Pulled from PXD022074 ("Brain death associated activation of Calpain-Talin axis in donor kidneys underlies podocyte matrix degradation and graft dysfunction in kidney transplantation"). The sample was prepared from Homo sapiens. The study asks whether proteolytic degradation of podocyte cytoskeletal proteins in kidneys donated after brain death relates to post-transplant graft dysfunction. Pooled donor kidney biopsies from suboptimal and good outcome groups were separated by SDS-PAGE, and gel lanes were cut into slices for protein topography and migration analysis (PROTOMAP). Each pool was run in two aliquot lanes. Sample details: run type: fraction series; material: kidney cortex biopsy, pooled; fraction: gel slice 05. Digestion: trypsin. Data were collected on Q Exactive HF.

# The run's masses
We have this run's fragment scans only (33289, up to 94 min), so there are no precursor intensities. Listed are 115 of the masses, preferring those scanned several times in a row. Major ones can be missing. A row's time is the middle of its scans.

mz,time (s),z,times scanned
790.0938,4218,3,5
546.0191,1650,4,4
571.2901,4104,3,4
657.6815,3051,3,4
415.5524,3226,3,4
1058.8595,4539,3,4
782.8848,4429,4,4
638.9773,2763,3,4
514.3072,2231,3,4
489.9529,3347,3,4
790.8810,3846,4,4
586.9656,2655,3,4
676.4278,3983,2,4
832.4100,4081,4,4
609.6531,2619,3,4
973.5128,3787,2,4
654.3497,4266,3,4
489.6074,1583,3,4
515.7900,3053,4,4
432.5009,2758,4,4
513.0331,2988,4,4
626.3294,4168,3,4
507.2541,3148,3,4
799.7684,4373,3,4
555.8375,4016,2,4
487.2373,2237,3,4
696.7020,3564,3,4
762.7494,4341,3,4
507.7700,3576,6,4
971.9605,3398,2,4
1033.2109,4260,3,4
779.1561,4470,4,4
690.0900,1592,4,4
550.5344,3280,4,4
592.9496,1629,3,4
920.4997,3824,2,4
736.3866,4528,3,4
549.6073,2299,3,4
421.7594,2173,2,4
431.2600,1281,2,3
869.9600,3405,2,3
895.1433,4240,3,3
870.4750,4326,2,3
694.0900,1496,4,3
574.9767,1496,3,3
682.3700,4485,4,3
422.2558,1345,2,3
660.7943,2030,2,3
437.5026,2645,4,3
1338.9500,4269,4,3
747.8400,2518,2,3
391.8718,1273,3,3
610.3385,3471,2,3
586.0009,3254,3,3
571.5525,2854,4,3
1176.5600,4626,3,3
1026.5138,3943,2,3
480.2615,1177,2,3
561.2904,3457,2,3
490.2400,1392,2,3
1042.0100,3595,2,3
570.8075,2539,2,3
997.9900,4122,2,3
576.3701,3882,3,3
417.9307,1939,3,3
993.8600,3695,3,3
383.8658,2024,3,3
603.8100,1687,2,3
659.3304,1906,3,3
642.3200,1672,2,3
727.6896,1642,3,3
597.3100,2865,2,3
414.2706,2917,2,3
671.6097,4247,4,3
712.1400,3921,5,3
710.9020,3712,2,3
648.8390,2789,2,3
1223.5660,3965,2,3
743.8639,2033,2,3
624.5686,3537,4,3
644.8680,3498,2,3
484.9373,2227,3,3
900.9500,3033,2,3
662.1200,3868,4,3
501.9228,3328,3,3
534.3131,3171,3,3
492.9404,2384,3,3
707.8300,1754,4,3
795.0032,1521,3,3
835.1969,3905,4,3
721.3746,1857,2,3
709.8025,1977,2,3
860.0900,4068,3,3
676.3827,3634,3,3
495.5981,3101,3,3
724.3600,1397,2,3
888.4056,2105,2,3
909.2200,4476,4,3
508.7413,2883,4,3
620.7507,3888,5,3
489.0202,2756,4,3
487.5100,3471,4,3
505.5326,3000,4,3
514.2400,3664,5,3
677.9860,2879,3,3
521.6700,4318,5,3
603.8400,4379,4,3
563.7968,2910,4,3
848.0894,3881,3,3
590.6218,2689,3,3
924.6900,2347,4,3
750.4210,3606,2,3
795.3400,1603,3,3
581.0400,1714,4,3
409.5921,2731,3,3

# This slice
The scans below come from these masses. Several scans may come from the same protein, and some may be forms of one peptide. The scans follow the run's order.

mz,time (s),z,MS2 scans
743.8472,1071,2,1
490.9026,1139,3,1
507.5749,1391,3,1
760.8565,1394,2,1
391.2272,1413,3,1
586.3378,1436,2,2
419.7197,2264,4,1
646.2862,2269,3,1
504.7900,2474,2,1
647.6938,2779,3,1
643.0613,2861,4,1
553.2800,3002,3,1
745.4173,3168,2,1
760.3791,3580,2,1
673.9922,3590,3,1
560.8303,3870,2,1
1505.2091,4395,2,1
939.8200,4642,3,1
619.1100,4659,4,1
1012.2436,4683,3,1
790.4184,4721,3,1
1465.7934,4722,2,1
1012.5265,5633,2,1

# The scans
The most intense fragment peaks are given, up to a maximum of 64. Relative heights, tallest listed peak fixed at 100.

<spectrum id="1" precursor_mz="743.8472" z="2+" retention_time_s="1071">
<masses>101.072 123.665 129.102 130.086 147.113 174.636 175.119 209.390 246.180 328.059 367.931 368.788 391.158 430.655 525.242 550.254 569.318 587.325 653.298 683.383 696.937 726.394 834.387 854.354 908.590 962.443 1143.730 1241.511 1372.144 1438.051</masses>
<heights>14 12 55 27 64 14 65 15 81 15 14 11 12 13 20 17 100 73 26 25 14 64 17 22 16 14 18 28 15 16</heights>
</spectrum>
Call: TSQAHQSNSNADVK, probability 90%
Fragment annotation: y2 246.180, y1 147.113, y1-H2O 129.102, b12 1241.511, y1-NH3 130.086, b6 653.298, b5 525.242, y10^2 550.254, y8 834.387, imm(Q) 101.072, y9 962.443

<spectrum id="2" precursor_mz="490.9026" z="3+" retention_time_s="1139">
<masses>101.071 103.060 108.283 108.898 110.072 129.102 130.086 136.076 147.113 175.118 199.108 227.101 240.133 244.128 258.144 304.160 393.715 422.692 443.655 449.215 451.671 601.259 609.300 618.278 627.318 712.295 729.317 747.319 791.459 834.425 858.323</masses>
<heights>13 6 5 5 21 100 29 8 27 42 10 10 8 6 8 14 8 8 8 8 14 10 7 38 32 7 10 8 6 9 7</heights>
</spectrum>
Call: KAQGQGGPEQGEER, probability 90%
Fragment annotation: y1 175.118, y5 618.278, b7 627.318, y2 304.160, imm(Q) 101.071, y6-H2O 729.317, y5-NH3 601.259, y6 747.319, y7^2 422.692

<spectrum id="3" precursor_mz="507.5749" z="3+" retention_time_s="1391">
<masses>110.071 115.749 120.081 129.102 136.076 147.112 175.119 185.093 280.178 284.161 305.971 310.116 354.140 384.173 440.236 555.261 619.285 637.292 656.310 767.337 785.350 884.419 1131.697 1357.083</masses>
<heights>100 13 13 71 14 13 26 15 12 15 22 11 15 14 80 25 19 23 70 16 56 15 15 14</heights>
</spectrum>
Call: DTHPSVVETDGHAR, probability 99%
Fragment annotation: imm(H) 110.071, y4 440.236, y6 656.310, y7 785.350, y1 175.119, y5 555.261, b6 637.292, b6-H2O 619.285, y7-H2O 767.337, b3 354.140, int(PSV) 284.161, y8 884.419, int(PS) 185.093, y7-H2O^2 384.173, int(DGH) 310.116

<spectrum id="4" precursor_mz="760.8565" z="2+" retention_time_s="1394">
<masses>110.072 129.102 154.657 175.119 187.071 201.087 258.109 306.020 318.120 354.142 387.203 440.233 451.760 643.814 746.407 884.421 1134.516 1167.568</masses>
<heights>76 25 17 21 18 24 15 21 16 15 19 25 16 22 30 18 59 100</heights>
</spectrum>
Same neutral mass as scan 3, in a different charge state and at about the same time. Recurring here: that scan's b3, y1, y4 and y8.
Call: DTHPSVVETDGHAR, probability 90%
Fragment annotation: y11 1167.568, imm(H) 110.072, y4 440.233, y12-H2O^2 643.814, y1 175.119, y8 884.421, b3 354.142

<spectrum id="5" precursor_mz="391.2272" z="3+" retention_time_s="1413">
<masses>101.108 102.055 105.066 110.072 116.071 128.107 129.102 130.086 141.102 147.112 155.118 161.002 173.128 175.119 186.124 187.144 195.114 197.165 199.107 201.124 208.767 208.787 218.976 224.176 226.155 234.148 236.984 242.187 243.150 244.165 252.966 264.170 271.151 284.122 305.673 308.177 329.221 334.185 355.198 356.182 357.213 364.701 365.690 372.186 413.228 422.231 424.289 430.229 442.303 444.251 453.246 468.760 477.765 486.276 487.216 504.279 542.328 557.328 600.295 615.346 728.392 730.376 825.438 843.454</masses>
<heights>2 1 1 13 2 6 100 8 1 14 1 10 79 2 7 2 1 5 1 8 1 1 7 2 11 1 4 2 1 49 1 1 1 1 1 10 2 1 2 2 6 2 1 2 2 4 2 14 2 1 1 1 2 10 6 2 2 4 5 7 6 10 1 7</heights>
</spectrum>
Call: SIKLDGKGEPK, probability 99%
Fragment annotation: y1-H2O 129.102, a2 173.128, y2 244.165, y4 430.229, y1 147.112, y2-H2O 226.155, y9^2 486.276, y7 730.376, y6^2 308.177, b2 201.124, y1-NH3 130.086, int(GK) 186.124, y8 843.454, y6 615.346, int(KLD) 357.213, y8^2 422.231, b5 557.328, int(IK) 242.187, imm(K) 101.108, y8-H2O^2 413.228, b4-H2O 424.289, int(GKGE) 372.186, y3-NH3 356.182, b4 442.303, y9-NH3^2 477.765, y3-H2O 355.198, b3 329.221, b10-H2O^2 504.279, imm(E) 102.055, int(GEP) 284.122, y5-NH3^2 271.151, y7^2 365.690, y8-H2O 825.438

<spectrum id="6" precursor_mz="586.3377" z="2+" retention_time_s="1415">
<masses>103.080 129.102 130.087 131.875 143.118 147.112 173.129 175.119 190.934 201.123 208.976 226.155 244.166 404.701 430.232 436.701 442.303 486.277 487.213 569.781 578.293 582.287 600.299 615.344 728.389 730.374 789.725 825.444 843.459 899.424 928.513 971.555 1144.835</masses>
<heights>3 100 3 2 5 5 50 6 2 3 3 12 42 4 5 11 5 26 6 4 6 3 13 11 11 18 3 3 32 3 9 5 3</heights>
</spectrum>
The same neutral mass as scan 5, in a different charge state and at about the same time. The peaks in common include scan 5's b4, y1, y2, y4, y6, y7, y8 and y9^2.
Call: SIKLDGKGEPK, probability 99%
Fragment annotation: y1-H2O 129.102, a2 173.129, y2 244.166, y8 843.459, y9^2 486.277, y7 730.374, y2-H2O 226.155, y6 615.344, b9 928.513, y9 971.555, y1 147.112, b4 442.303, y4 430.232, y8-H2O 825.444, b2 201.123, y1-NH3 130.087

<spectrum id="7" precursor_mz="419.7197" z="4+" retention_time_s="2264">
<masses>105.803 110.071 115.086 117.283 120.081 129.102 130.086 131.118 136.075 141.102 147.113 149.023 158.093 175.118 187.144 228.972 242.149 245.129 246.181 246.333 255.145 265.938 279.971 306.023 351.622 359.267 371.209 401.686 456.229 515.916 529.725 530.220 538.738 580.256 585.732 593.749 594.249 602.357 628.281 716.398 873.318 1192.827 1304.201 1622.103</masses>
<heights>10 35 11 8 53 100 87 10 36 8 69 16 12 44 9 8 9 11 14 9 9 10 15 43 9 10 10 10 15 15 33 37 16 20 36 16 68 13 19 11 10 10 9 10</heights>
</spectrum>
Call: LQYFRDHNNEIVK, probability 99%
Fragment annotation: y1-H2O 129.102, y1-NH3 130.086, y1 147.113, imm(F) 120.081, imm(Y) 136.075, imm(H) 110.071, y2 246.181, y5 602.357, y6 716.398, y3 359.267, b2 242.149

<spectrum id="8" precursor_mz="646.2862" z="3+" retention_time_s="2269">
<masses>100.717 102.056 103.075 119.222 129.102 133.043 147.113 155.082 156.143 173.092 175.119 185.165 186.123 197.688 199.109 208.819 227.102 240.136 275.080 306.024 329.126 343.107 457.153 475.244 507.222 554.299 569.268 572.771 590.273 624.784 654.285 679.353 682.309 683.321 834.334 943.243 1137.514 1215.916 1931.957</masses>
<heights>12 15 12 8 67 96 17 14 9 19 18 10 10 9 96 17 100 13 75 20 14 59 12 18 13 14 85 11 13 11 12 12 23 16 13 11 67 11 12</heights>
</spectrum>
Call: EAC(+57.02)NVPEPEEKFNMDK, probability 90%
Fragment annotation: imm(C(cam)) 133.043, y9^2 569.268, y9 1137.514, y1-H2O 129.102, b3-H2O 343.107, y11^2 682.309, a2 173.092, y1 147.113, a1 102.056, y4 507.222, b4-H2O 457.153, y5 654.285, y10-H2O^2 624.784

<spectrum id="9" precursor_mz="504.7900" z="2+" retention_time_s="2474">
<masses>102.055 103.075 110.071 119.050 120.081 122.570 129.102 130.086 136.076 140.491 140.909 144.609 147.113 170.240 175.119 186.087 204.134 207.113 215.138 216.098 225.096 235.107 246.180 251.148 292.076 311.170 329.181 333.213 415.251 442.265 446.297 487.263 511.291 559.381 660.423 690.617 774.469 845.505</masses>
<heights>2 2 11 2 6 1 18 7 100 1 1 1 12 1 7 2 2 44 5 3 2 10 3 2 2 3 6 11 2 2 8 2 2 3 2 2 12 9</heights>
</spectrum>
Call: YANTLLSVK, probability 99%
Fragment annotation: imm(Y) 136.076, a2 207.113, y1-H2O 129.102, y7 774.469, y1 147.113, y3 333.213, b2 235.107, y8 845.505, y4 446.297, y1-NH3 130.086, int(NTL) 329.181, y4-NH3^2 215.138, int(NT) 216.098, y2 246.180, int(NTL-H2O) 311.170, y5 559.381, y6 660.423, int(AN) 186.087, int(NTLL) 442.265, int(TLLS) 415.251

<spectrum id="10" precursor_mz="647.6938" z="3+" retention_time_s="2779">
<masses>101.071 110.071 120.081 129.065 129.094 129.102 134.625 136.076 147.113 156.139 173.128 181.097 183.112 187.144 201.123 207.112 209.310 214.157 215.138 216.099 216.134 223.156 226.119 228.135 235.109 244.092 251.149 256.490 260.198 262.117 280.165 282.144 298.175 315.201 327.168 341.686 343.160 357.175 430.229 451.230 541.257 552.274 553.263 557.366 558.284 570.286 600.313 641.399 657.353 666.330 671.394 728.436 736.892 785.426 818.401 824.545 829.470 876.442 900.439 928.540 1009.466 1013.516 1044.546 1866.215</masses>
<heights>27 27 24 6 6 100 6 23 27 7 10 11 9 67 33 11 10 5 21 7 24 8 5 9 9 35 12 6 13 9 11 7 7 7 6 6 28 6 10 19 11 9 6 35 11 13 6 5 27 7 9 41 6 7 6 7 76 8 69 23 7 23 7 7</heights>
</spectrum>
Call: SKVDQVQDIVTGNPTVIK, probability 99%
Fragment annotation: y1-H2O 129.102, y8 829.470, b8 900.439, y7 728.436, y5 557.366, int(VDQ) 343.160, b6 657.353, imm(Q) 101.071, y1 147.113, b2 216.134, b9 1013.516, y9 928.540, y2 260.198, b5 558.284, b5-NH3 541.257, b4 430.229, b3 315.201, b3-NH3 298.175, b7 785.426, int(QDI) 357.175

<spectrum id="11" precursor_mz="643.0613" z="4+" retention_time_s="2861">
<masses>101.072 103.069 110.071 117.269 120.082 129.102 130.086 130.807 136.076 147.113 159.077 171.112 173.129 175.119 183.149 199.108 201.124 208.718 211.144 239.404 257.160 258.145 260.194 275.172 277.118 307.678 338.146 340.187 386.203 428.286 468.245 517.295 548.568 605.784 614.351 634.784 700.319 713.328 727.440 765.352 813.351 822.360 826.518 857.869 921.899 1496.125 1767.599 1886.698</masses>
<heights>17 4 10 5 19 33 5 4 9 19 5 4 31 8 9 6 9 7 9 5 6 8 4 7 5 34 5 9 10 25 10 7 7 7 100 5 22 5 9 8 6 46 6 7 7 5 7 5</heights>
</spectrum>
Call: TPEEMKHSQSMIEDAQLPLEQK, probability 90%
Fragment annotation: y5 614.351, b14^2 822.360, y5^2 307.678, y1-H2O 129.102, b12^2 700.319, y1 147.113, imm(Q) 101.072, imm(H) 110.071, y3-H2O 386.203, int(PLEQ) 468.245, int(PLE) 340.187, y6 727.440, int(LP) 211.144, int(LP-CO) 183.149, y2-NH3 258.145, y2 275.172, b16^2 921.899, b15^2 857.869, b14^3 548.568, y4 517.295, b2 199.108, b14-H2O^2 813.351, y2-H2O 257.160, y1-NH3 130.086, b11-H2O^2 634.784, a2 171.112

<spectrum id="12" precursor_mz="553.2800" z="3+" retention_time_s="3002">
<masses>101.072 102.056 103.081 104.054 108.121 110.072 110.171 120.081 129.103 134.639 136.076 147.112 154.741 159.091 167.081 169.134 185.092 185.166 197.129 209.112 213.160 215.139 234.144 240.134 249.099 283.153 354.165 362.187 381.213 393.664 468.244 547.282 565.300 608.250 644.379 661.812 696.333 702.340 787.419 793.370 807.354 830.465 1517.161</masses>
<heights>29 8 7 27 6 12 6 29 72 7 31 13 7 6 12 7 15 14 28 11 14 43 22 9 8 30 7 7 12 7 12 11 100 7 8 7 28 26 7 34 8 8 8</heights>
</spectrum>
Call: ELEKYGIQMPSFSK picked at isotope +1, probability 85%; alternatively ELEKYGIQ(+0.98)MPSFSK, probability 5%
Deamidation and a 13C precursor both add about 1 Da.
Fragment annotation (first sequence): y5 565.300, y1-H2O 129.103, a2 215.139, imm(Y) 136.076, y5^2 283.153, imm(F) 120.081, imm(Q) 101.072, y6 696.333, imm(M) 104.054, b6-H2O 702.340, y2 234.144, int(PS) 185.092, y1 147.112, int(PS-H2O) 167.081, y3 381.213, y4 468.244, a1 102.056, b3-H2O 354.165

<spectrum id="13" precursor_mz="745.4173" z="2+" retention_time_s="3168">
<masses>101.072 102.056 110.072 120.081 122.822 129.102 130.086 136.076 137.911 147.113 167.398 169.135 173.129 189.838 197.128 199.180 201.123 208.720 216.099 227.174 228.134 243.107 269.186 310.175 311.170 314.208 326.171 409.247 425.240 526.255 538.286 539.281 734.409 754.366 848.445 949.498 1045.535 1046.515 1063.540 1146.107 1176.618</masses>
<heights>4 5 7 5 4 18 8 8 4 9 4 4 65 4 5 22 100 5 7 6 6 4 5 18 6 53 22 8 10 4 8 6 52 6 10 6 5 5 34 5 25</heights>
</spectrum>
Call: SLIINTNPVEVYK, probability 99%
Fragment annotation: b2 201.123, a2 173.129, b3 314.208, y6 734.409, y9 1063.540, y10 1176.618, int(PVE) 326.171, int(LI-CO) 199.180, y2 310.175, y1-H2O 129.102, y7 848.445, int(PVEV) 425.240, y1 147.113, imm(Y) 136.076, y4 538.286, y3 409.247, y1-NH3 130.086, int(NT) 216.099, y8 949.498, int(LI) 227.174, int(IN) 228.134, int(NPV) 311.170, imm(E) 102.056, int(PV) 197.128, y9-H2O 1045.535, y9-NH3 1046.515, int(PV-CO) 169.135

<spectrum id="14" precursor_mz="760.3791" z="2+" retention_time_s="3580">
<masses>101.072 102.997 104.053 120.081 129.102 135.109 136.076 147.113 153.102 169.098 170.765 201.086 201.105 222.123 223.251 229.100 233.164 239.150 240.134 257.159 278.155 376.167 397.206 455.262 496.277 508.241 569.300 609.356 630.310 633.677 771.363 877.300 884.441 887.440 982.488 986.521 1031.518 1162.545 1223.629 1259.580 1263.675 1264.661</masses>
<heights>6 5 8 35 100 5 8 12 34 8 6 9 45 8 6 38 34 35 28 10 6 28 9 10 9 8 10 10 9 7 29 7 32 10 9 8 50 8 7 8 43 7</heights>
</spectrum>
Call: FLPMFLSDNPNPK, probability 90%
Fragment annotation: y1-H2O 129.102, y9 1031.518, imm(F) 120.081, a2 233.164, y8 884.441, y7 771.363, int(PMF) 376.167, y1 147.113, y5 569.300, y4 455.262, y11^2 630.310, b11-NH3 1259.580, imm(M) 104.053, b10 1162.545

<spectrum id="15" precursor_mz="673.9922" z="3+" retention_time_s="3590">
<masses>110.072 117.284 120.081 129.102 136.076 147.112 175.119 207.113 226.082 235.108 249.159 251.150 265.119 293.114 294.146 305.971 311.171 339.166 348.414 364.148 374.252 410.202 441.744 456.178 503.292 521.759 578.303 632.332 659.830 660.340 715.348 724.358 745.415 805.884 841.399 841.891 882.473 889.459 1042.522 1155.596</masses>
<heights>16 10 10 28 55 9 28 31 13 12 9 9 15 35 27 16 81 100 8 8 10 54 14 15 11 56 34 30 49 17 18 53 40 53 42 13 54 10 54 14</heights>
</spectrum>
Call: (-17.03)-QNIAYEYLC(+57.02)HLEEAKR, probability 99%
Fragment annotation: b3 339.166, a3 311.171, y8^2 521.759, imm(Y) 136.076, b4 410.202, y8 1042.522, y7 882.473, y12^2 805.884, y11^2 724.358, y10^2 659.830, y13^2 841.399, y6 745.415, int(YE) 293.114, y9^2 578.303, int(AY-CO) 207.113, y5 632.332, y1 175.119, y11-H2O^2 715.348, imm(H) 110.072, int(YE-CO) 265.119, int(YEY) 456.178, y9 1155.596, y7^2 441.744, b2 226.082, int(AY) 235.108, y4 503.292, y3 374.252, int(HL) 251.150, int(AYE) 364.148

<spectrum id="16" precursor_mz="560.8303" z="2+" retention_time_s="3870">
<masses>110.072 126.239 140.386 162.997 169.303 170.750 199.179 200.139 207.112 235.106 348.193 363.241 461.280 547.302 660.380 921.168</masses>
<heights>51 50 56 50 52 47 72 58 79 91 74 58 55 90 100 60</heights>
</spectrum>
Call: SFLILPFQR, probability 85%; alternatively SFLLLPFQR, probability 10%
Mass alone cannot separate the I and L versions.
Fragment annotation (first sequence): y5 660.380, b2 235.106, y4 547.302, a2 207.112, b3 348.193, b4 461.280

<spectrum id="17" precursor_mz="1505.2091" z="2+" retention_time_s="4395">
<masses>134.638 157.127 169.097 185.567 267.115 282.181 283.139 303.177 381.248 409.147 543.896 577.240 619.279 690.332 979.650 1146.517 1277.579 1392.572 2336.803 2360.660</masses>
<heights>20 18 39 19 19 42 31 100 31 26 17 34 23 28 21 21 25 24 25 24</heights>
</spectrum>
Call: YMNPAIVAPDGFDIIDMTAGGQINSDQR, probability 60%
Fragment annotation: y2 303.177, int(PAI) 282.181, int(PA) 169.097, b5 577.240, int(NPA) 283.139, int(PAIV) 381.248, b6 690.332, b3 409.147, y12 1277.579, y5 619.279, a2 267.115

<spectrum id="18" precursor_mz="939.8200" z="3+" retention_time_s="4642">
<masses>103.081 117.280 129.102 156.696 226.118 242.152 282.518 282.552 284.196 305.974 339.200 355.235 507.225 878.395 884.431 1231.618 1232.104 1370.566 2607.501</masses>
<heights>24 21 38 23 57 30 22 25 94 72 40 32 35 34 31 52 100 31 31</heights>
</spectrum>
Call: LGIAPQIQDLLGKVDFTEEEISNMR picked at isotope +1, probability 65%; alternatively LGIAPQ(+0.98)IQDLLGKVDFTEEEISNMR, probability 10%; alternatively LGIAPQIQ(+0.98)DLLGKVDFTEEEISNMR, probability 10%
Deamidation and a 13C precursor both add about 1 Da.
Fragment annotation (first sequence): b3 284.196, y21^2 1231.618, int(PQI) 339.200, y4 507.225, y7 878.395, b4 355.235, y15^2 884.431, y11 1370.566, int(GIA) 242.152

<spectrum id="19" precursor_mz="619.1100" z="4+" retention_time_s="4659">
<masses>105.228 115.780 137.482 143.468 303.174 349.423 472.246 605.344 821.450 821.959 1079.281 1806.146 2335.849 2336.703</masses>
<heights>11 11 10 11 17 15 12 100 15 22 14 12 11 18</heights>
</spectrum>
Call: RVTDKVLNSIISSLDLLPYGLR picked at isotope +1, probability 40%; alternatively RVTDKVLN(+0.98)SIISSLDLLPYGLR, probability 20%
Deamidation and a 13C precursor both add about 1 Da.
Fragment annotation (first sequence): y5 605.344, y15-H2O^2 821.959, y5^2 303.174, b15^2 821.450, b4 472.246

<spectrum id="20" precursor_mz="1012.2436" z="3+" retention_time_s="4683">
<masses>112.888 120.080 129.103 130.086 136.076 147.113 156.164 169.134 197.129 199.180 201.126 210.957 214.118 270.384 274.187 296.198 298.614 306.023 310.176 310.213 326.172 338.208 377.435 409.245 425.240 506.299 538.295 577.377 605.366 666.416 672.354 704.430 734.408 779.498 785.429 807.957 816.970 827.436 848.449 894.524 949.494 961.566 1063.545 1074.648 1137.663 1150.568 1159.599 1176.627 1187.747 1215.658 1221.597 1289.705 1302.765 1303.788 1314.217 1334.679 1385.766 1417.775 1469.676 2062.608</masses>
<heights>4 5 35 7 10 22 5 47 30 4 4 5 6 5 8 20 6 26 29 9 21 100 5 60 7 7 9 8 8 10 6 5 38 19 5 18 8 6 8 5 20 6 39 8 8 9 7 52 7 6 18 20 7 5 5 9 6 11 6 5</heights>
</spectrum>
Compared with scan 13, the neutral mass is about 1544.89 Da heavier. Recurring here: that scan's y1, y2, y4, y6, y7, y8, y9 and y10.
Call: (-17.03)-QLLAPVVKEIIDDKSLIINTNPVEVYK, probability 99%
Fragment annotation: b3 338.208, b4 409.245, y10 1176.627, y9 1063.545, y6 734.408, y1-H2O 129.103, a2 197.129, y2 310.176, y1 147.113, int(PVE) 326.172, y8 949.494, int(PVV) 296.198, y11 1289.705, b15-H2O^2 807.957, b13 1417.775, int(PVVKEI) 666.416, imm(Y) 136.076, y4 538.295, a3 310.213, b6 605.366, y7 848.449, b10 1074.648, b15^2 816.970, int(PVEV) 425.240, y1-NH3 130.086, b5 506.299, b12 1302.765, y10-NH3 1159.599, b11 1187.747, b9 961.566, y21^2 1215.658, y12-NH3 1385.766, b7 704.430

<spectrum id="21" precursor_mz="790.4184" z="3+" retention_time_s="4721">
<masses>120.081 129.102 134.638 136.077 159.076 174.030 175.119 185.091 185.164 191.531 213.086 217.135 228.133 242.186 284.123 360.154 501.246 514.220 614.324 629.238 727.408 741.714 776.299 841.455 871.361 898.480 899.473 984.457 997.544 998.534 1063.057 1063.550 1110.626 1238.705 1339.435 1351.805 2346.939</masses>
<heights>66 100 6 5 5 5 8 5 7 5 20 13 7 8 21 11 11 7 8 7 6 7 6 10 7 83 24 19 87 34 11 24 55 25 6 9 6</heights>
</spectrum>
Call: FPDATEDELLKIVGNLLYYR, probability 99%
Fragment annotation: y8 997.544, y7 898.480, imm(F) 120.081, y9 1110.626, y10 1238.705, y18^2 13C 1063.550, int(PDA) 284.123, int(PD) 213.086, a2 217.135, y3 501.246, y18^2 1063.057, b3 360.154, y6 841.455, y11 1351.805, y4 614.324, y1 175.119, int(LK) 242.186, int(NL) 228.133, b5-H2O 514.220, int(PDATED) 629.238, b7 776.299, y5 727.408, int(PD-CO) 185.091, imm(Y) 136.077

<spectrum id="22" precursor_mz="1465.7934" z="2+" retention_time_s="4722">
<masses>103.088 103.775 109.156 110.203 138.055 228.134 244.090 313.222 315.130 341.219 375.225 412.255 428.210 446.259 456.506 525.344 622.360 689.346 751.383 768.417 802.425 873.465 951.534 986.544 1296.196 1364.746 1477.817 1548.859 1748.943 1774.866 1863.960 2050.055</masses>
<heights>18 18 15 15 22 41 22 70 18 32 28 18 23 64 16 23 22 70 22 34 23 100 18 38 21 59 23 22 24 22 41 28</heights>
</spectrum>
Call: IGGILANELSVDEAALHAAVIAINEAVEK, probability 98%
Fragment annotation: y8 873.465, y6 689.346, a4 313.222, y4 446.259, y13 1364.746, y18 1863.960, b3 228.134, y9 986.544, b8 768.417, b4 341.219, y20 2050.055, y3 375.225, y17 1748.943, y7 802.425, int(LANE) 428.210, b6 525.344, y14 1477.817, b8-NH3 751.383, int(NE) 244.090, b7-NH3 622.360, y15 1548.859, int(ILAN) 412.255, int(ANE) 315.130

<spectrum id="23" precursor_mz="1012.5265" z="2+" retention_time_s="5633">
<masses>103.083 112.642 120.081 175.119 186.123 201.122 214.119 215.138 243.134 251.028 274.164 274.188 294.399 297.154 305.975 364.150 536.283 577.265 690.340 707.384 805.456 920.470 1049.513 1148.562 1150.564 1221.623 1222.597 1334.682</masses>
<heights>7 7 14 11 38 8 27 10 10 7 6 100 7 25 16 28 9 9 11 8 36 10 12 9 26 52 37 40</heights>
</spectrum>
Call: NVTFDIIATEDVGIFDVR, probability 90%
Fragment annotation: y2 274.188, y11 1221.623, y12 1334.682, a2 186.123, y7 805.456, int(TFD) 364.150, b2 214.119, y10 1150.564, b3-H2O 297.154, imm(F) 120.081, y9 1049.513, y1 175.119, b6 690.340, y8 920.470, b5 577.265, y4 536.283, int(VT) 201.122

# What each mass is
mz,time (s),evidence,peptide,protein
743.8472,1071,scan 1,TSQAHQSNSNADVK,SLCO4C1
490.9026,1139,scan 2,KAQGQGGPEQGEER,ARHGEF5 (or a close relative)
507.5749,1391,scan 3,DTHPSVVETDGHAR,ARHGEF5
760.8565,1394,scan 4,DTHPSVVETDGHAR,ARHGEF5
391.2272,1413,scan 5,SIKLDGKGEPK,IQGAP2
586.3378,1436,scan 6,SIKLDGKGEPK,IQGAP2
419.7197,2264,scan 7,LQYFRDHNNEIVK,IQGAP2
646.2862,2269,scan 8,EAC(+57.02)NVPEPEEKFNMDK,IQGAP2
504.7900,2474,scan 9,YANTLLSVK,IQGAP2
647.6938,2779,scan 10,SKVDQVQDIVTGNPTVIK,IQGAP2
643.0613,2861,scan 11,TPEEMKHSQSMIEDAQLPLEQK,IQGAP2
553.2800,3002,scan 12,ELEKYGIQMPSFSK picked at isotope +1,IQGAP2
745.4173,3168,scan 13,SLIINTNPVEVYK,IQGAP2
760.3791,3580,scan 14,FLPMFLSDNPNPK,NPC1
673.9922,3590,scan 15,(-17.03)-QNIAYEYLC(+57.02)HLEEAKR,IQGAP2
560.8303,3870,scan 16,SFLILPFQR,ARHGEF5 (or a close relative)
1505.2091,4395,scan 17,YMNPAIVAPDGFDIIDMTAGGQINSDQR (uncertain),"IQGAP2, if the peptide is right"
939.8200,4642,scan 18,LGIAPQIQDLLGKVDFTEEEISNMR picked at isotope +1 (uncertain),IQGAP2
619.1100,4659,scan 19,RVTDKVLNSIISSLDLLPYGLR picked at isotope +1 (only a guess),"IQGAP2, if the peptide is right"
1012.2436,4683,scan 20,(-17.03)-QLLAPVVKEIIDDKSLIINTNPVEVYK,IQGAP2
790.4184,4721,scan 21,FPDATEDELLKIVGNLLYYR,IQGAP2
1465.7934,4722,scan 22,IGGILANELSVDEAALHAAVIAINEAVEK,IQGAP2
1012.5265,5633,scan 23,NVTFDIIATEDVGIFDVR,IQGAP2

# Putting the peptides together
- Scans 2, 3, 4 and 16: 3 peptides of Rho guanine nucleotide exchange factor 5 (ARHGEF5, Q12774). These scans cover residues 313-326, 734-747 and 1308-1316 of its 1597 residues. 2 of the peptides could also come from a close relative.
- Scans 5, 6, 7, 8, 9, 10, 11, 12, 13, 15, 18, 20, 21, 22 and 23: 14 peptides of Ras GTPase-activating-like protein IQGAP2 (IQGAP2, Q13576). These scans cover residues 34-49, 159-183, 185-227, 412-420, 744-756, 949-966, 983-1009, 1088-1107, 1181-1196, 1349-1370, 1461-1471 and 1505-1522 of its 1575 residues. Scans 17 and 19 may belong here too.